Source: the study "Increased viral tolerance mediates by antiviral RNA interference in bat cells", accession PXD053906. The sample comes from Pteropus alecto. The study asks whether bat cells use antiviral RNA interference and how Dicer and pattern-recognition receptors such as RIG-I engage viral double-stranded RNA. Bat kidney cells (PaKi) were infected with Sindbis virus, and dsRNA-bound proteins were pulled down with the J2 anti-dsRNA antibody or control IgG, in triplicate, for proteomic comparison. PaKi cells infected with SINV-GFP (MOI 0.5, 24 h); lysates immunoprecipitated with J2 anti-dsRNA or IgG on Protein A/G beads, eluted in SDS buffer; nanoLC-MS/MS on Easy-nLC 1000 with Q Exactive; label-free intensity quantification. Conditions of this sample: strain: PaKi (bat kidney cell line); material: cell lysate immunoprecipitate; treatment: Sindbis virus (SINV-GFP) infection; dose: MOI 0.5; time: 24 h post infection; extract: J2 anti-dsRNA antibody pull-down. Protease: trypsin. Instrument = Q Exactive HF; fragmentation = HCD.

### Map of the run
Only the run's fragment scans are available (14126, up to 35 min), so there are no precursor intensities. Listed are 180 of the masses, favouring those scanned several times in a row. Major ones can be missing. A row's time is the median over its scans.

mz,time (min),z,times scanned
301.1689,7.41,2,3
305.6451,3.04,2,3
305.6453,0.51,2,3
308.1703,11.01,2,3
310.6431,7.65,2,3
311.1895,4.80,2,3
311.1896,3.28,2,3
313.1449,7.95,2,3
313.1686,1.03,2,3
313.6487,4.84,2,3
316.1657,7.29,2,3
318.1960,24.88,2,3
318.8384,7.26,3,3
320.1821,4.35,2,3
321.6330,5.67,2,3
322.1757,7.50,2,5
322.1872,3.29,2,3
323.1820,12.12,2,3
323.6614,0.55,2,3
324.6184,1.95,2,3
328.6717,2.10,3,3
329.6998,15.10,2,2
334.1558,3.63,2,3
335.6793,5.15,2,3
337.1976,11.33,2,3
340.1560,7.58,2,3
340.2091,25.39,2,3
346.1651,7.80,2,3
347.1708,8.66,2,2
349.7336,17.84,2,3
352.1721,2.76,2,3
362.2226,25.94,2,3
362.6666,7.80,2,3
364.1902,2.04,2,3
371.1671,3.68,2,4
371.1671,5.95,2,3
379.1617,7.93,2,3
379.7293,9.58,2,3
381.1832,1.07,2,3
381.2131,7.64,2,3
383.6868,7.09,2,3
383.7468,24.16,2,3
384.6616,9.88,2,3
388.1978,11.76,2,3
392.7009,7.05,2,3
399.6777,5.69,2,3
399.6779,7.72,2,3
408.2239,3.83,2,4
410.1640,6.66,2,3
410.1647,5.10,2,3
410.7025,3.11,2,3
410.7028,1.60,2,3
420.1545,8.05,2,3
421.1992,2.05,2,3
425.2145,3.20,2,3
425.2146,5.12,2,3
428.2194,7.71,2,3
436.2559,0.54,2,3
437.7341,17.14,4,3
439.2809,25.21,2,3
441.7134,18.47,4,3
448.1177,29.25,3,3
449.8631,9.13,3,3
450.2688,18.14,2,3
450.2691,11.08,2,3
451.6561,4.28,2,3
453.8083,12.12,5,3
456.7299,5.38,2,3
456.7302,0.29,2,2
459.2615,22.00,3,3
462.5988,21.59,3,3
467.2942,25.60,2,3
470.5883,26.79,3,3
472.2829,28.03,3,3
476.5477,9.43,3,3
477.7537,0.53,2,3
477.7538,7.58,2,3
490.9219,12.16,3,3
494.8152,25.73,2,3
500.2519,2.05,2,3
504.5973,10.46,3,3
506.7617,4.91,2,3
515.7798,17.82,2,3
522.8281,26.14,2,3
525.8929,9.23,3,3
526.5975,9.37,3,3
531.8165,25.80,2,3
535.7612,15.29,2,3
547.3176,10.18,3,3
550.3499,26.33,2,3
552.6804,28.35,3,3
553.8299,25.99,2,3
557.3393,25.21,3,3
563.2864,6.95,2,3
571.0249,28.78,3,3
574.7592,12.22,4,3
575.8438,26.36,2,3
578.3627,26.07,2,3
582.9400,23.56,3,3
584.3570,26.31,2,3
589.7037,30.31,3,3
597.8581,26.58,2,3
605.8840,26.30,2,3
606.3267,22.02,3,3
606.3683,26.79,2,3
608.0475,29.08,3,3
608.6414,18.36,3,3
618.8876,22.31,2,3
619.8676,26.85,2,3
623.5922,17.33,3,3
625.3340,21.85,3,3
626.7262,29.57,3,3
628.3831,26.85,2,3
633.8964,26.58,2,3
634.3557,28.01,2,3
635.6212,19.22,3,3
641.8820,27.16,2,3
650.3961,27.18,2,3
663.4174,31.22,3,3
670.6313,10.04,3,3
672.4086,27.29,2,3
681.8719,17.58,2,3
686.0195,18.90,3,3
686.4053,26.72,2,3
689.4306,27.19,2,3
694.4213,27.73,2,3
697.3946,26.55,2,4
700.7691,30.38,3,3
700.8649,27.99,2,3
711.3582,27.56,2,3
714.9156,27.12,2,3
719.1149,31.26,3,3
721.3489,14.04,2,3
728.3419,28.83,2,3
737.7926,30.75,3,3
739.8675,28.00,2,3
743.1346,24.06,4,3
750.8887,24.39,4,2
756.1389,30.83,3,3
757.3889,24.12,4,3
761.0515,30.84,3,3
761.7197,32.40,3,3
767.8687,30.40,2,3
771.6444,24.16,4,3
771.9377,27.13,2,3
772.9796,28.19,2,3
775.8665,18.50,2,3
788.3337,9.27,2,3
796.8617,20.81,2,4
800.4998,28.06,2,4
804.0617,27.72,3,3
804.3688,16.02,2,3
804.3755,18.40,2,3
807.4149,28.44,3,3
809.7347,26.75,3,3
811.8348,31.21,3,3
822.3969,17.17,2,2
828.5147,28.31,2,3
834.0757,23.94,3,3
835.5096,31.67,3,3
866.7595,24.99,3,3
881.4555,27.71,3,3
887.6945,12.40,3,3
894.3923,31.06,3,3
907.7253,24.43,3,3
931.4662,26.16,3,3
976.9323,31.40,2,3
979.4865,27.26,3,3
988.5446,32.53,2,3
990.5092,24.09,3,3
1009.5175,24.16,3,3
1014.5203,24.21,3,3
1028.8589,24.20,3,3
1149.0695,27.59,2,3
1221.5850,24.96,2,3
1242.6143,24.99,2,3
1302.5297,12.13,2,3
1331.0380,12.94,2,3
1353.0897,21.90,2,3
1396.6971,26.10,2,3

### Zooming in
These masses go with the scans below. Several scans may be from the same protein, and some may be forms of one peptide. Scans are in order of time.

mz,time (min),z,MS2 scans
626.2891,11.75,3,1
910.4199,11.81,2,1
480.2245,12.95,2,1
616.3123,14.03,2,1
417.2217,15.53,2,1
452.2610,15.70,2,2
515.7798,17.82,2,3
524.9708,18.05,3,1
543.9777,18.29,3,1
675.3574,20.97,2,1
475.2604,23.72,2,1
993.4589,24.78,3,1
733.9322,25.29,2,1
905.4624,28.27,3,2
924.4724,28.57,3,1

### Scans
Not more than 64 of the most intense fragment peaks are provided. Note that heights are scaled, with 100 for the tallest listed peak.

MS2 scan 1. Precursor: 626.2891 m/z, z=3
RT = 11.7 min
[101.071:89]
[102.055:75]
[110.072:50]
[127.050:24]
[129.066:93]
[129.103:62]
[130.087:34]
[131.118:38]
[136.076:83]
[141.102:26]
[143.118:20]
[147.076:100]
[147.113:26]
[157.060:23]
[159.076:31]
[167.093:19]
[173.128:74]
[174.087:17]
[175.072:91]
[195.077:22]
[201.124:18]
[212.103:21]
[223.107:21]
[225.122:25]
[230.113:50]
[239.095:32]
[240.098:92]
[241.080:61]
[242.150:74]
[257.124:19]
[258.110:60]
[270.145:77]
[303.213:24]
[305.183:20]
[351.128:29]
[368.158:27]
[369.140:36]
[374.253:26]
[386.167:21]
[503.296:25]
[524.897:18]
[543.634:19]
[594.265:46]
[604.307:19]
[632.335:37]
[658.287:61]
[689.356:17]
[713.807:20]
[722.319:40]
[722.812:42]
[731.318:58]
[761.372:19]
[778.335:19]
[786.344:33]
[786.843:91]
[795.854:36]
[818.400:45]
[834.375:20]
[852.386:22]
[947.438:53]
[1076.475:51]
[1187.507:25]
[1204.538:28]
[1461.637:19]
Possible peptides:
  SSLQEQQEEE[Carbamidomethyl]EEARK (30%)
  SSLQEQQEEEE[Carbamidomethyl]EARK (30%)
  SSLQEQQEE[Carbamidomethyl]EEEARK (15%)
Protein: Myosin-10 (PAL_GLEAN10010236, L5JXR9), if the peptide is right
Fragment assignments for the first candidate: 147.076 a2, 240.098 int QE-H2O, 175.072 b2, 786.843 y12-NH3^2, 101.071 imm. Q, 270.145 b3-H2O, 102.055 imm. E, 242.150 int LQ, 173.128 int SL-CO, 129.103 y1-H2O, 658.287 y10-NH3^2, 258.110 int QE, 731.318 y11^2, 947.438 y7, 1076.475 y8, 230.113 int QE-CO, 594.265 y9-NH3^2, 818.400 y6, 722.812 y11-NH3^2, 722.319 y11-H2O^2, 632.335 y5, 130.087 y1-NH3, 786.344 y12-H2O^2, 1204.538 y9, 368.158 int QEQ-H2O, 147.113 y1, 374.253 y3, 503.296 y4, 1187.507 y9-NH3, 303.213 y2, 157.060 b2-H2O, 386.167 int QEQ, 257.124 int QQ, 1461.637 y11, 201.124 int SL

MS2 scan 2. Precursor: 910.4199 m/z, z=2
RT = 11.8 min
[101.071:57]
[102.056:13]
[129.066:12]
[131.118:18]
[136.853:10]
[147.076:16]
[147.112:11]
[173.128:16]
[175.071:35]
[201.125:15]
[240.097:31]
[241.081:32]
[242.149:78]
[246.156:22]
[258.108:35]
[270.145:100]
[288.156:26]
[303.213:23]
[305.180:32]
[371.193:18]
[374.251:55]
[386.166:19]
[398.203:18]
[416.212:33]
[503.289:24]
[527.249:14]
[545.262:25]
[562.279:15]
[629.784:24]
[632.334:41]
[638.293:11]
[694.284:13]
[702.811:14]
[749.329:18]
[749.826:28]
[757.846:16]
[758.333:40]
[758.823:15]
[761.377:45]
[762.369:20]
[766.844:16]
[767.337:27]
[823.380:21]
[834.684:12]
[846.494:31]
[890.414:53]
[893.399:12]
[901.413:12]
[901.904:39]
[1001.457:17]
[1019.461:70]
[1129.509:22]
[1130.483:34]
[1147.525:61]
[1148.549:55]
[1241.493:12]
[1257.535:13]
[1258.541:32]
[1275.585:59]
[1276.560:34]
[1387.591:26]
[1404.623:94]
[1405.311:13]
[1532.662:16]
Possible peptides:
  SSLQEQQEEEEEARK (99%)
Protein: Myosin-10 (PAL_GLEAN10010236, L5JXR9)
Fragment assignments: 270.145 b3-H2O, 1404.623 y11, 242.149 int LQ, 1019.461 y8, 1147.525 y9, 1275.585 y10, 101.071 imm. Q, 374.251 y3, 890.414 y7, 761.377 y6, 632.334 y5, 758.333 y12-NH3^2, 901.904 parent-NH3^2, 175.071 b2, 258.108 int QE, 1130.483 y9-NH3, 416.212 b4, 1258.541 y10-NH3, 240.097 int QE-H2O, 1387.591 y11-NH3, 288.156 b3, 545.262 b5, 503.289 y4, 629.784 y10-NH3^2, 303.213 y2, 1129.509 y9-H2O, 823.380 y13^2, 386.166 int QEQ, 371.193 int LQE, 398.203 b4-H2O, 1001.457 y8-H2O, 173.128 int SL-CO, 1532.662 y12, 147.076 a2, 757.846 y12-H2O^2, 766.844 y12^2, 201.125 int SL, 702.811 y11^2, 527.249 b5-H2O, 102.056 imm. E, 901.413 parent-H2O^2, 147.112 y1, 638.293 y10^2

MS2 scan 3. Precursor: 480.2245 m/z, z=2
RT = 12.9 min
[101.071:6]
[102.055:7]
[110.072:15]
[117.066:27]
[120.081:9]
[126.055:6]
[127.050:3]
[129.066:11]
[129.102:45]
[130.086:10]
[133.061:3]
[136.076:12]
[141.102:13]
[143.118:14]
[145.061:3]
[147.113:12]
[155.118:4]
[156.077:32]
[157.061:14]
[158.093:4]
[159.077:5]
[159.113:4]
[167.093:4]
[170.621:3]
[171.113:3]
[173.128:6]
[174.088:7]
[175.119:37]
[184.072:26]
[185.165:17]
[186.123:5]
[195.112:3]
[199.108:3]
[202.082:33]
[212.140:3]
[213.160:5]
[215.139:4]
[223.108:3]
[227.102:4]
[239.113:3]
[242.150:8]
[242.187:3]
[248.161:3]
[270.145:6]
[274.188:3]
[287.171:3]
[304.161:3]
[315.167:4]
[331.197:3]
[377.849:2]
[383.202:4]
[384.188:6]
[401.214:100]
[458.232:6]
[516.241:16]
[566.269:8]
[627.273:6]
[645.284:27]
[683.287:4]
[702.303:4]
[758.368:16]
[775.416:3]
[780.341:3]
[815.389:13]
Possible peptides:
  [Carbamidomethyl]-SGLEDPER (90%)
Protein: Myosin-10 (PAL_GLEAN10010236, L5JXR9)
Fragment assignments: 401.214 y3, 175.119 y1, 202.082 b2, 645.284 y5, 117.066 a1, 184.072 b2-H2O, 516.241 y4, 758.368 y6, 143.118 int GL-CO, 815.389 y7, 102.055 imm. E, 174.088 a2, 384.188 y3-NH3, 627.273 y5-H2O, 227.102 int PE, 158.093 y1-NH3, 383.202 y3-H2O, 315.167 b3, 199.108 int PE-CO, 171.113 int GL, 287.171 a3, 304.161 y2, 145.061 b1

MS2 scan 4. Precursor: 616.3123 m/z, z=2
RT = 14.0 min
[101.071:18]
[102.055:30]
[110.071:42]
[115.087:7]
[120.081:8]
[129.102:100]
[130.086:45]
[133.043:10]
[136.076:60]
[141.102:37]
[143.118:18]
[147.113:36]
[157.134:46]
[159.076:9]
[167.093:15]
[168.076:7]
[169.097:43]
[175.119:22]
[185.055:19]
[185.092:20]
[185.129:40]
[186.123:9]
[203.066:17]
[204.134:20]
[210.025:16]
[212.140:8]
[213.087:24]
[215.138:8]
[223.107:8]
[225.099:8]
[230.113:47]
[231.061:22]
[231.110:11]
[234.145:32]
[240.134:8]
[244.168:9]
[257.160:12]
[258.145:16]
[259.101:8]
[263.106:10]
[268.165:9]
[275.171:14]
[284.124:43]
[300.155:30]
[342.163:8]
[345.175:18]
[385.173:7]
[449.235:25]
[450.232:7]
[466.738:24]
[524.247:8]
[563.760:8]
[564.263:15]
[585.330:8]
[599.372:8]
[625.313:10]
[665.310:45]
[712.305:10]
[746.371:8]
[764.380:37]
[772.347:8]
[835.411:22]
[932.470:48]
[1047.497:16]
Possible peptides:
  LADPAVTDSSAGK (99%)
Protein: Zinc finger protein 346 (PAL_GLEAN10016937, L5JXB2)
Fragment assignments: 129.102 y1-H2O, 932.470 y10, 157.134 a2, 130.086 y1-NH3, 665.310 y7, 284.124 int ADP, 185.129 b2, 764.380 y8, 147.113 y1, 300.155 b3, 449.235 y5, 466.738 y10^2, 835.411 y9, 204.134 y2, 345.175 y4-NH3, 1047.497 y11, 258.145 y3-NH3, 564.263 y6, 275.171 y3, 257.160 y3-H2O, 186.123 y2-H2O, 268.165 int PAV, 746.371 y8-H2O, 524.247 y11^2, 450.232 b5-H2O

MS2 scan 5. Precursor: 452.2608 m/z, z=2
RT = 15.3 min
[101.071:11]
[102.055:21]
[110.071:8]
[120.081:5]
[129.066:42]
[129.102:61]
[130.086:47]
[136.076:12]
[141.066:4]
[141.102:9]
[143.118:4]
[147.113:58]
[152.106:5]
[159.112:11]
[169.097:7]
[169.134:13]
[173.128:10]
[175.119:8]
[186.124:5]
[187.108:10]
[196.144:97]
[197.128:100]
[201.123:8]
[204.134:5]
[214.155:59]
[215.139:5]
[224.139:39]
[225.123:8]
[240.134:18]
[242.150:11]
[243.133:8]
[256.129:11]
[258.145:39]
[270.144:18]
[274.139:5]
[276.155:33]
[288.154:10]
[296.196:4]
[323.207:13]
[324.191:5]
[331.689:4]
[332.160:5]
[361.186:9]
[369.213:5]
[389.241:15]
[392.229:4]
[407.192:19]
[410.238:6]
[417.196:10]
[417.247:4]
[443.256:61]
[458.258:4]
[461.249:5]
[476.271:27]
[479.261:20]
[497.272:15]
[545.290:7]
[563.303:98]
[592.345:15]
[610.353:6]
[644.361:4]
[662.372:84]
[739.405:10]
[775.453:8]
Possible peptides:
  QIVSSLEK (99%)
Protein: Myosin-10 (PAL_GLEAN10010236, L5JXR9)
Fragment assignments: 563.303 y5, 662.372 y6, 443.256 parent-H2O^2, 129.102 y1-H2O, 214.155 a2, 147.113 y1, 130.086 y1-NH3, 258.145 y2-H2O, 224.139 b2-H2O, 276.155 y2, 476.271 y4, 102.055 imm. E, 270.144 int SSL-H2O, 389.241 y3, 497.272 b5-H2O, 323.207 b3-H2O, 242.150 b2, 159.112 int VS-CO, 101.071 a1, 256.129 int VSS-H2O, 739.405 b7-H2O, 187.108 int VS, 173.128 int SL-CO, 417.196 int SSLE, 288.154 int SSL, 225.123 b2-NH3, 243.133 int LE, 201.123 int SL, 775.453 y7, 169.097 int VS-H2O, 545.290 y5-H2O, 610.353 b6-H2O, 410.238 b4-H2O, 324.191 b3-NH3, 274.139 int VSS, 215.139 int LE-CO, 644.361 y6-H2O, 331.689 y6^2, 458.258 y4-H2O

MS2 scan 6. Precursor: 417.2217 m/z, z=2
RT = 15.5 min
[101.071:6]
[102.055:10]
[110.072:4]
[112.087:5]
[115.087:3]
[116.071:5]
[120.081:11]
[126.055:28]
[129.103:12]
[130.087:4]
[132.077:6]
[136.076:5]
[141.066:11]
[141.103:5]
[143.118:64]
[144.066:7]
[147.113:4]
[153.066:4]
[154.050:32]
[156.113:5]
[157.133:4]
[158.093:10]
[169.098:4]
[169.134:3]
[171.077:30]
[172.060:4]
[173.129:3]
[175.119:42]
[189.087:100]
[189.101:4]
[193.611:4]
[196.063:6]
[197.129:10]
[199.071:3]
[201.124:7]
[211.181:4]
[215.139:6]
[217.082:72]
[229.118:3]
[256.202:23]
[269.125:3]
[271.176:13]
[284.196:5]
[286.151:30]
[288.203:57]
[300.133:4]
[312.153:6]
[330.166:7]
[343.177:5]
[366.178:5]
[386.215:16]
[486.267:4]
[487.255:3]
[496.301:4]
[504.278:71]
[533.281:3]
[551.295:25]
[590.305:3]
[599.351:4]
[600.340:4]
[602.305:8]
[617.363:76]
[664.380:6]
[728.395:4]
Possible peptides:
  SEISELR (25%)
  SEITDLR (10%)
Fragment assignments for the first candidate: 189.087 a2, 617.363 y5, 217.082 b2, 504.278 y4, 288.203 y2, 175.119 y1, 271.176 y2-NH3, 158.093 y1-NH3, 102.055 imm. E, 330.166 b3, 201.124 int IS, 312.153 b3-H2O, 112.087 imm. R-NH3, 728.395 y6-H2O, 600.340 y5-NH3, 599.351 y5-H2O, 486.267 y4-H2O, 199.071 b2-H2O, 487.255 y4-NH3, 173.129 int IS-CO

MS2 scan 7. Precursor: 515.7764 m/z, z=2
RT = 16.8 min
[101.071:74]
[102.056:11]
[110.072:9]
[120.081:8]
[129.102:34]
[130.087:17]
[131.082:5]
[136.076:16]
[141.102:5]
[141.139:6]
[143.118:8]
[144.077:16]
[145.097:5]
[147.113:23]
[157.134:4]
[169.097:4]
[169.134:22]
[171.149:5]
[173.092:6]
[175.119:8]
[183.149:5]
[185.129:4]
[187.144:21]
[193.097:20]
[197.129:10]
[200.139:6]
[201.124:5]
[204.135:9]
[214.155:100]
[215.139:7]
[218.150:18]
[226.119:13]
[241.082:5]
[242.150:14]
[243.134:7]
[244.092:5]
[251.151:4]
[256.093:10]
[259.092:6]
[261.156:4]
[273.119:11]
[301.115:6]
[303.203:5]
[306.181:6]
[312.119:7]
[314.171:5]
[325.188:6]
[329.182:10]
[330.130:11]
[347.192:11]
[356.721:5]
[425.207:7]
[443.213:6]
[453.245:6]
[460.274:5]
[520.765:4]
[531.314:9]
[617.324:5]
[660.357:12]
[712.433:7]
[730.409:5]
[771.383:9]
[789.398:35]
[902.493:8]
Possible peptides:
  [Carbamidomethyl]-ALEEALEAK (70%)
Protein: Myosin-10 (PAL_GLEAN10010236, L5JXR9), if the peptide is right
Fragment assignments: 214.155 a2, 101.071 a1, 789.398 y7, 129.102 y1-H2O, 147.113 y1, 218.150 y2, 130.087 y1-NH3, 242.150 b2, 660.357 y6, 102.056 imm. E, 347.192 y3, 330.130 int EEA, 329.182 y3-H2O, 531.314 y5, 771.383 y7-H2O, 243.134 int LE, 215.139 int LE-CO, 312.119 int EEA-H2O, 443.213 int LEEA, 200.139 y2-H2O, 259.092 int EE, 460.274 y4, 201.124 y2-NH3, 314.171 int EAL, 241.082 int EE-H2O, 157.134 int AL-CO, 185.129 int AL

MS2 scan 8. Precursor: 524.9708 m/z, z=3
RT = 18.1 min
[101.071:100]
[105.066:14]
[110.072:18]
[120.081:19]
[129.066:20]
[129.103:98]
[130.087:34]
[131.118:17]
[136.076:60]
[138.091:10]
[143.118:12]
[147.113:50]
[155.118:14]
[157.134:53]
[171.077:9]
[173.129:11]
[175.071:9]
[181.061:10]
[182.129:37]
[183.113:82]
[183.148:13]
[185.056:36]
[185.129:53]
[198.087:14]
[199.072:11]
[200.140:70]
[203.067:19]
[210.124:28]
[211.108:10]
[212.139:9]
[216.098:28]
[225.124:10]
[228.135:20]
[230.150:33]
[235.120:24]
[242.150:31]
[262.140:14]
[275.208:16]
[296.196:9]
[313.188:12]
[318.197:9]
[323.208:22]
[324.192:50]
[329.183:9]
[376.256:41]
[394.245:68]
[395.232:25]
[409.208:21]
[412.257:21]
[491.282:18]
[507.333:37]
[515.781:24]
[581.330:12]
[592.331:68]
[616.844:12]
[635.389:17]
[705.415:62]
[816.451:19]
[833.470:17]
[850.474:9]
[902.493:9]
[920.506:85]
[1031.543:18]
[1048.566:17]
Possible peptides:
  QVLALQSQLTDTKK (99%)
Protein: Myosin-10 (PAL_GLEAN10010236, L5JXR9)
Fragment assignments: 101.071 a1, 129.103 y1-H2O, 920.506 y8, 200.140 a2, 592.331 y5, 394.245 b4-H2O, 705.415 y6, 157.134 int LA-CO, 185.129 int LA, 324.192 b3-NH3, 147.113 y1, 376.256 y3, 507.333 b5-H2O, 130.087 y1-NH3, 230.150 int TK, 242.150 int LQ, 210.124 b2-H2O, 216.098 int QS, 395.232 b4-NH3, 515.781 y9-H2O^2, 323.208 b3-H2O, 412.257 b4, 228.135 b2, 816.451 y7-NH3, 491.282 y4, 1031.543 y9-NH3, 635.389 b6-H2O, 1048.566 y9, 833.470 y7, 275.208 y2, 198.087 int QS-H2O, 581.330 y10^2, 313.188 int ALQ, 616.844 y11^2, 211.108 b2-NH3, 850.474 b8-H2O, 902.493 y8-H2O, 329.183 int LQS, 212.139 int TK-H2O

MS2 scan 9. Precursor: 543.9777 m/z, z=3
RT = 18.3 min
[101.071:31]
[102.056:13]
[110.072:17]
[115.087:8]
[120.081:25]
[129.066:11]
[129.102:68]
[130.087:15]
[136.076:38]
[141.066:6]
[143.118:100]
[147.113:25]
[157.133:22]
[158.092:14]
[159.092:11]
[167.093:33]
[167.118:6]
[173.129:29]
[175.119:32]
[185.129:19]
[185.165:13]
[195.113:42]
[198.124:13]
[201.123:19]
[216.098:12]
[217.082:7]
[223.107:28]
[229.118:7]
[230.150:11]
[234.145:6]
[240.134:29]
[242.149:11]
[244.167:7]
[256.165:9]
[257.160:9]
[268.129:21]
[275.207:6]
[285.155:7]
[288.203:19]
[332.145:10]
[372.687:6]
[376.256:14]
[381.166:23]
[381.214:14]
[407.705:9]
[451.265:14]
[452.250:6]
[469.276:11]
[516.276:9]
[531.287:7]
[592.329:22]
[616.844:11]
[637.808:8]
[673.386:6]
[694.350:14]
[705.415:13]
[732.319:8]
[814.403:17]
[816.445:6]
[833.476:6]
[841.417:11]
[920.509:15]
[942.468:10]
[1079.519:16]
Possible peptides: unidentified

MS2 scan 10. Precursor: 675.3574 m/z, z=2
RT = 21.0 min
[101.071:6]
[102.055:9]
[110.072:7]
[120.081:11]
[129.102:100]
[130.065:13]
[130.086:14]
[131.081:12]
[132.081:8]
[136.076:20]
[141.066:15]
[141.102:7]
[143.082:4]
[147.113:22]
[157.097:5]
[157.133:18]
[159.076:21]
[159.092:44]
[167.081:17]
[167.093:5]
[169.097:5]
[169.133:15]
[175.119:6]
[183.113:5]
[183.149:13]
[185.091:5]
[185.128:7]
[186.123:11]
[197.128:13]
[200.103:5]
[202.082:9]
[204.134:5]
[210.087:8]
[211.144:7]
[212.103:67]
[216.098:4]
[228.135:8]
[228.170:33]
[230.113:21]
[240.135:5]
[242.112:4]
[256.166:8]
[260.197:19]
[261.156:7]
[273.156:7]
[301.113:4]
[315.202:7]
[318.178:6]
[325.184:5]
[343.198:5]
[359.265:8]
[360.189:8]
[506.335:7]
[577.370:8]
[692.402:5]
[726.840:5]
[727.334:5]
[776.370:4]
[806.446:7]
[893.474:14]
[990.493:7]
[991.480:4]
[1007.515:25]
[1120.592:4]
Possible peptides:
  ASALNSNDAFVLK (99%)
Protein: Gelsolin (PAL_GLEAN10009800, L5K9J1)
Fragment assignments: 129.102 y1-H2O, 212.103 b3-H2O, 1007.515 y9, 147.113 y1, 159.076 b2, 230.113 b3, 260.197 y2, 141.066 b2-H2O, 130.086 y1-NH3, 893.474 y8, 131.081 a2, 120.081 imm. F, 577.370 y5, 359.265 y3, 990.493 y9-NH3, 315.202 a4, 806.446 y7, 506.335 y4, 318.178 int AFV, 343.198 b4, 325.184 b4-H2O, 692.402 y6, 1120.592 y10, 301.113 int NDA

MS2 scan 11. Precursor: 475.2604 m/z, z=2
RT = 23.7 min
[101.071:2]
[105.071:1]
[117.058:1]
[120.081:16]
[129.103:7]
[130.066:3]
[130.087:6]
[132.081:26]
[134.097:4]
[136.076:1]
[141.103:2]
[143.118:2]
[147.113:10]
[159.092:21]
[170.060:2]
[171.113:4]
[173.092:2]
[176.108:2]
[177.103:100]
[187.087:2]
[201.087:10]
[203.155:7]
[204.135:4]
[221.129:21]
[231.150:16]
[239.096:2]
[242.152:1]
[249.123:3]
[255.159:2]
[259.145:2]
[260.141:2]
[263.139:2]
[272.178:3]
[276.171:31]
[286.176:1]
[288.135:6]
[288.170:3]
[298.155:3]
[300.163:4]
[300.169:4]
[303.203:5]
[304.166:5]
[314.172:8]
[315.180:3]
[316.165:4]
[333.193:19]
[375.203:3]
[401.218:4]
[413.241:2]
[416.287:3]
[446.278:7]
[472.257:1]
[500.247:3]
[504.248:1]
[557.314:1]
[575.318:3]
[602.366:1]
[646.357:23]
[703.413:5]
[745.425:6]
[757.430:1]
Possible peptides:
  [Carbamidomethyl]-FVAELWK (90%)
Protein: Myosin-10 (PAL_GLEAN10010236, L5JXR9)
Fragment assignments: 177.103 a1, 276.171 a2, 646.357 y5, 159.092 imm. W, 333.193 y2, 120.081 imm. F, 201.087 int AE, 147.113 y1, 314.172 int AEL, 129.103 y1-H2O, 446.278 y3, 745.425 y6, 130.087 y1-NH3, 304.166 b2, 300.169 int LW, 316.165 y2-NH3, 171.113 int VA, 575.318 y4, 315.180 y2-H2O, 272.178 int LW-CO, 500.247 int AELW, 375.203 b3, 143.118 int VA-CO, 173.092 int AE-CO, 413.241 int VAEL, 504.248 b4, 557.314 y4-H2O

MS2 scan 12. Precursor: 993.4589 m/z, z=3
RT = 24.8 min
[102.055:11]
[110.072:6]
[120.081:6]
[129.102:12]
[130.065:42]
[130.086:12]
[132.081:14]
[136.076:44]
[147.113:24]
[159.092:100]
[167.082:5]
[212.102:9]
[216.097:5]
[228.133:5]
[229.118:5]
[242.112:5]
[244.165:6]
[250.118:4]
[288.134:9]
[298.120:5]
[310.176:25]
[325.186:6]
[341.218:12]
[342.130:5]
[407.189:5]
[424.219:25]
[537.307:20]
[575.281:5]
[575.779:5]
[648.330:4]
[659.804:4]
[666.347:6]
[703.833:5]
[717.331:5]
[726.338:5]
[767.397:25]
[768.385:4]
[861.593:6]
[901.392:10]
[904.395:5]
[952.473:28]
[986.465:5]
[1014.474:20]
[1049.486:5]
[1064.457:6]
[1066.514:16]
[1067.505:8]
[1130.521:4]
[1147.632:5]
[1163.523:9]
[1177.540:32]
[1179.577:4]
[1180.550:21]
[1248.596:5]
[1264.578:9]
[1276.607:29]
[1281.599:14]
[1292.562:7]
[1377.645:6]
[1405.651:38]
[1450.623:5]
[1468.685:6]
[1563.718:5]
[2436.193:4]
Possible peptides: unidentified

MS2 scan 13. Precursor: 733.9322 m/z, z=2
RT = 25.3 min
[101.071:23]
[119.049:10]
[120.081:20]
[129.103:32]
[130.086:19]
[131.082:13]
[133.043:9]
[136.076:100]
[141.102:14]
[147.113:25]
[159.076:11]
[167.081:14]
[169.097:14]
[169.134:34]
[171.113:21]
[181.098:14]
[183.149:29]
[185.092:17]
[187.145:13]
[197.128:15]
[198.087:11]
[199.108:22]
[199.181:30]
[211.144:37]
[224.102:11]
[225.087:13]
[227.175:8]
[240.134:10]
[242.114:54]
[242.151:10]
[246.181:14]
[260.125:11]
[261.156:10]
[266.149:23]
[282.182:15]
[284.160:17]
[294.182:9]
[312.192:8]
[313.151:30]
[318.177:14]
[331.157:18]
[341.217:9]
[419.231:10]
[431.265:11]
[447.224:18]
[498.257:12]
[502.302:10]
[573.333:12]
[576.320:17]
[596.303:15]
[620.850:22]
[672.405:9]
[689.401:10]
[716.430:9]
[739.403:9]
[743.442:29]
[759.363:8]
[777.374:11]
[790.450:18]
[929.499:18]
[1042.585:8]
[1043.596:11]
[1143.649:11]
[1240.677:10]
Possible peptides:
  ILPTLE[Carbamidomethyl]AVAALGNK (90%)
Protein: Interleukin enhancer-binding factor 2 (PAL_GLEAN10005487, L5JU44)
Fragment assignments: 129.103 y1-H2O, 199.181 a2, 743.442 y8, 147.113 y1, 620.850 y12^2, 130.086 y1-NH3, 929.499 y9, 318.177 y3, 573.333 y6, 498.257 int PTLE[Carbamidomethyl], 1143.649 y11, 431.265 y4, 1240.677 y12, 261.156 y2, 502.302 y5, 242.151 int AVA, 672.405 y7, 294.182 int LPT-H2O, 1042.585 y10, 227.175 b2, 312.192 int LPT

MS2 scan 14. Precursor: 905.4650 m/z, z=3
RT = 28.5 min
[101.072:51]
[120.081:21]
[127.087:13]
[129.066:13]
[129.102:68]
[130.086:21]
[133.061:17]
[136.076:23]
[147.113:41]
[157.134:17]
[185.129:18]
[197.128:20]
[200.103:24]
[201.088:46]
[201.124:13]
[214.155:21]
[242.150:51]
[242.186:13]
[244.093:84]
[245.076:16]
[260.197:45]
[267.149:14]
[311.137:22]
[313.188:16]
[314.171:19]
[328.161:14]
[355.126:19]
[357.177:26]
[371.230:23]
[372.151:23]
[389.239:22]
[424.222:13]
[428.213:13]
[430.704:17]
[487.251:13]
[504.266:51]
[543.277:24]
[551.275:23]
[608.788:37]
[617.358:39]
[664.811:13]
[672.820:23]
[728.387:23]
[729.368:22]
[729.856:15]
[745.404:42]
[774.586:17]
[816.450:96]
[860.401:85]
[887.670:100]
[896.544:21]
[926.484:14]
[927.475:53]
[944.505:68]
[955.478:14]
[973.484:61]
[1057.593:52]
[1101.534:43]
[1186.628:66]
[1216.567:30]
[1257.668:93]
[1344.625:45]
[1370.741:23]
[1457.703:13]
Possible peptides:
  KLDGETTDLQDQIAELQAQIDELK (99%)
Protein: Myosin-10 (PAL_GLEAN10010236, L5JXR9)
Fragment assignments: 816.450 y7, 1257.668 y11, 860.401 b8, 244.093 int QD, 944.505 y8, 129.102 y1-H2O, 1186.628 y10, 973.484 b9, 927.475 y8-NH3, 1057.593 y9, 242.150 int LQ, 504.266 y4, 101.072 imm. Q, 201.088 int AE, 1344.625 b12, 260.197 y2, 1101.534 b10, 745.404 y6, 147.113 y1, 617.358 y5, 608.788 b11^2, 1216.567 b11, 357.177 int DLQ, 200.103 int QA, 543.277 b5, 1370.741 y12, 728.387 y6-NH3, 371.230 y3-H2O, 551.275 b10^2, 672.820 b12^2, 372.151 int QDQ, 389.239 y3, 729.368 b13^2, 130.086 y1-NH3, 214.155 int LQ-CO, 314.171 int IAE, 185.129 int IA, 157.134 int IA-CO, 430.704 b8^2, 245.076 int DE, 313.188 int QIA, 328.161 int QAQ, 955.478 b9-H2O, 926.484 y8-H2O, 428.213 int DQIA, 487.251 b9^2, 1457.703 b13, 242.186 b2

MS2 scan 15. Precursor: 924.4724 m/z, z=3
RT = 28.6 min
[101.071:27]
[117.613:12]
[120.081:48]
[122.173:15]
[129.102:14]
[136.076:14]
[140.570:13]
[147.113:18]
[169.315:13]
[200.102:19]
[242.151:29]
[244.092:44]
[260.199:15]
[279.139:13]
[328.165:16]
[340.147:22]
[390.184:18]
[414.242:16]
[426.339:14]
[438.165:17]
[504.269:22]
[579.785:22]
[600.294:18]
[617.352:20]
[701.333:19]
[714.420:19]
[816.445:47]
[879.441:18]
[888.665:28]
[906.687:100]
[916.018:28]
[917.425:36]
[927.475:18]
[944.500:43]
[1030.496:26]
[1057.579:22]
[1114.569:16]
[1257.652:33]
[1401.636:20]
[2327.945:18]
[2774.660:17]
Possible peptides:
  [Carbamidomethyl]-KLDGETTDLQDQIAELQAQIDELK (35%)
  KLDGE[Carbamidomethyl]TTDLQDQIAELQAQIDELK (20%)
  KLD[Carbamidomethyl]GETTDLQDQIAELQAQIDELK (15%)
Protein: Myosin-10 (PAL_GLEAN10010236, L5JXR9), if the peptide is right
Fragment assignments for the first candidate: 816.445 y7, 244.092 int QD, 944.500 y8, 917.425 b8, 1257.652 y11, 242.151 int LQ, 101.071 imm. Q, 1030.496 b9, 1057.579 y9, 579.785 b10^2, 504.269 y4, 617.352 y5, 1401.636 b12, 701.333 b6, 200.102 int QA, 927.475 y8-NH3, 600.294 b5, 147.113 y1, 414.242 b3, 260.199 y2, 129.102 y1-H2O

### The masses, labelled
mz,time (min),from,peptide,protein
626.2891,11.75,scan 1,SSLQEQQEEE[Carbamidomethyl]EEARK (only a guess),"Myosin-10 (L5JXR9), if the peptide is right"
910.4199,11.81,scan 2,SSLQEQQEEEEEARK,Myosin-10 (L5JXR9)
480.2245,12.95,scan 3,[Carbamidomethyl]-SGLEDPER,Myosin-10 (L5JXR9)
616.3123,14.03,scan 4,LADPAVTDSSAGK,Zinc finger protein 346 (L5JXB2)
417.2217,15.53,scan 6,SEISELR (only a guess),-
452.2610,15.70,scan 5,QIVSSLEK,Myosin-10 (L5JXR9)
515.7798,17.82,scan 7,[Carbamidomethyl]-ALEEALEAK (uncertain),"Myosin-10 (L5JXR9), if the peptide is right"
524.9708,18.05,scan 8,QVLALQSQLTDTKK,Myosin-10 (L5JXR9)
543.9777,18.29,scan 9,not assigned,-
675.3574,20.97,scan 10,ASALNSNDAFVLK,Gelsolin (L5K9J1)
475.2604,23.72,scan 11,[Carbamidomethyl]-FVAELWK,Myosin-10 (L5JXR9)
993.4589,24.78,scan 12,not assigned,-
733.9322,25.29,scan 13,ILPTLE[Carbamidomethyl]AVAALGNK,Interleukin enhancer-binding factor 2 (L5JU44)
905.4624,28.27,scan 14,KLDGETTDLQDQIAELQAQIDELK,Myosin-10 (L5JXR9)
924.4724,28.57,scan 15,[Carbamidomethyl]-KLDGETTDLQDQIAELQAQIDELK (only a guess),"Myosin-10 (L5JXR9), if the peptide is right"

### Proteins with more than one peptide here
- Scans 2, 3, 5, 8, 11 and 14: 6 peptides of Myosin-10 (PAL_GLEAN10010236, L5JXR9). These scans cover residues 33-40, 642-648, 1087-1110, 1374-1388, 1393-1406 and 1469-1476 of its 2004 residues. Scans 1, 7 and 15 may belong here too.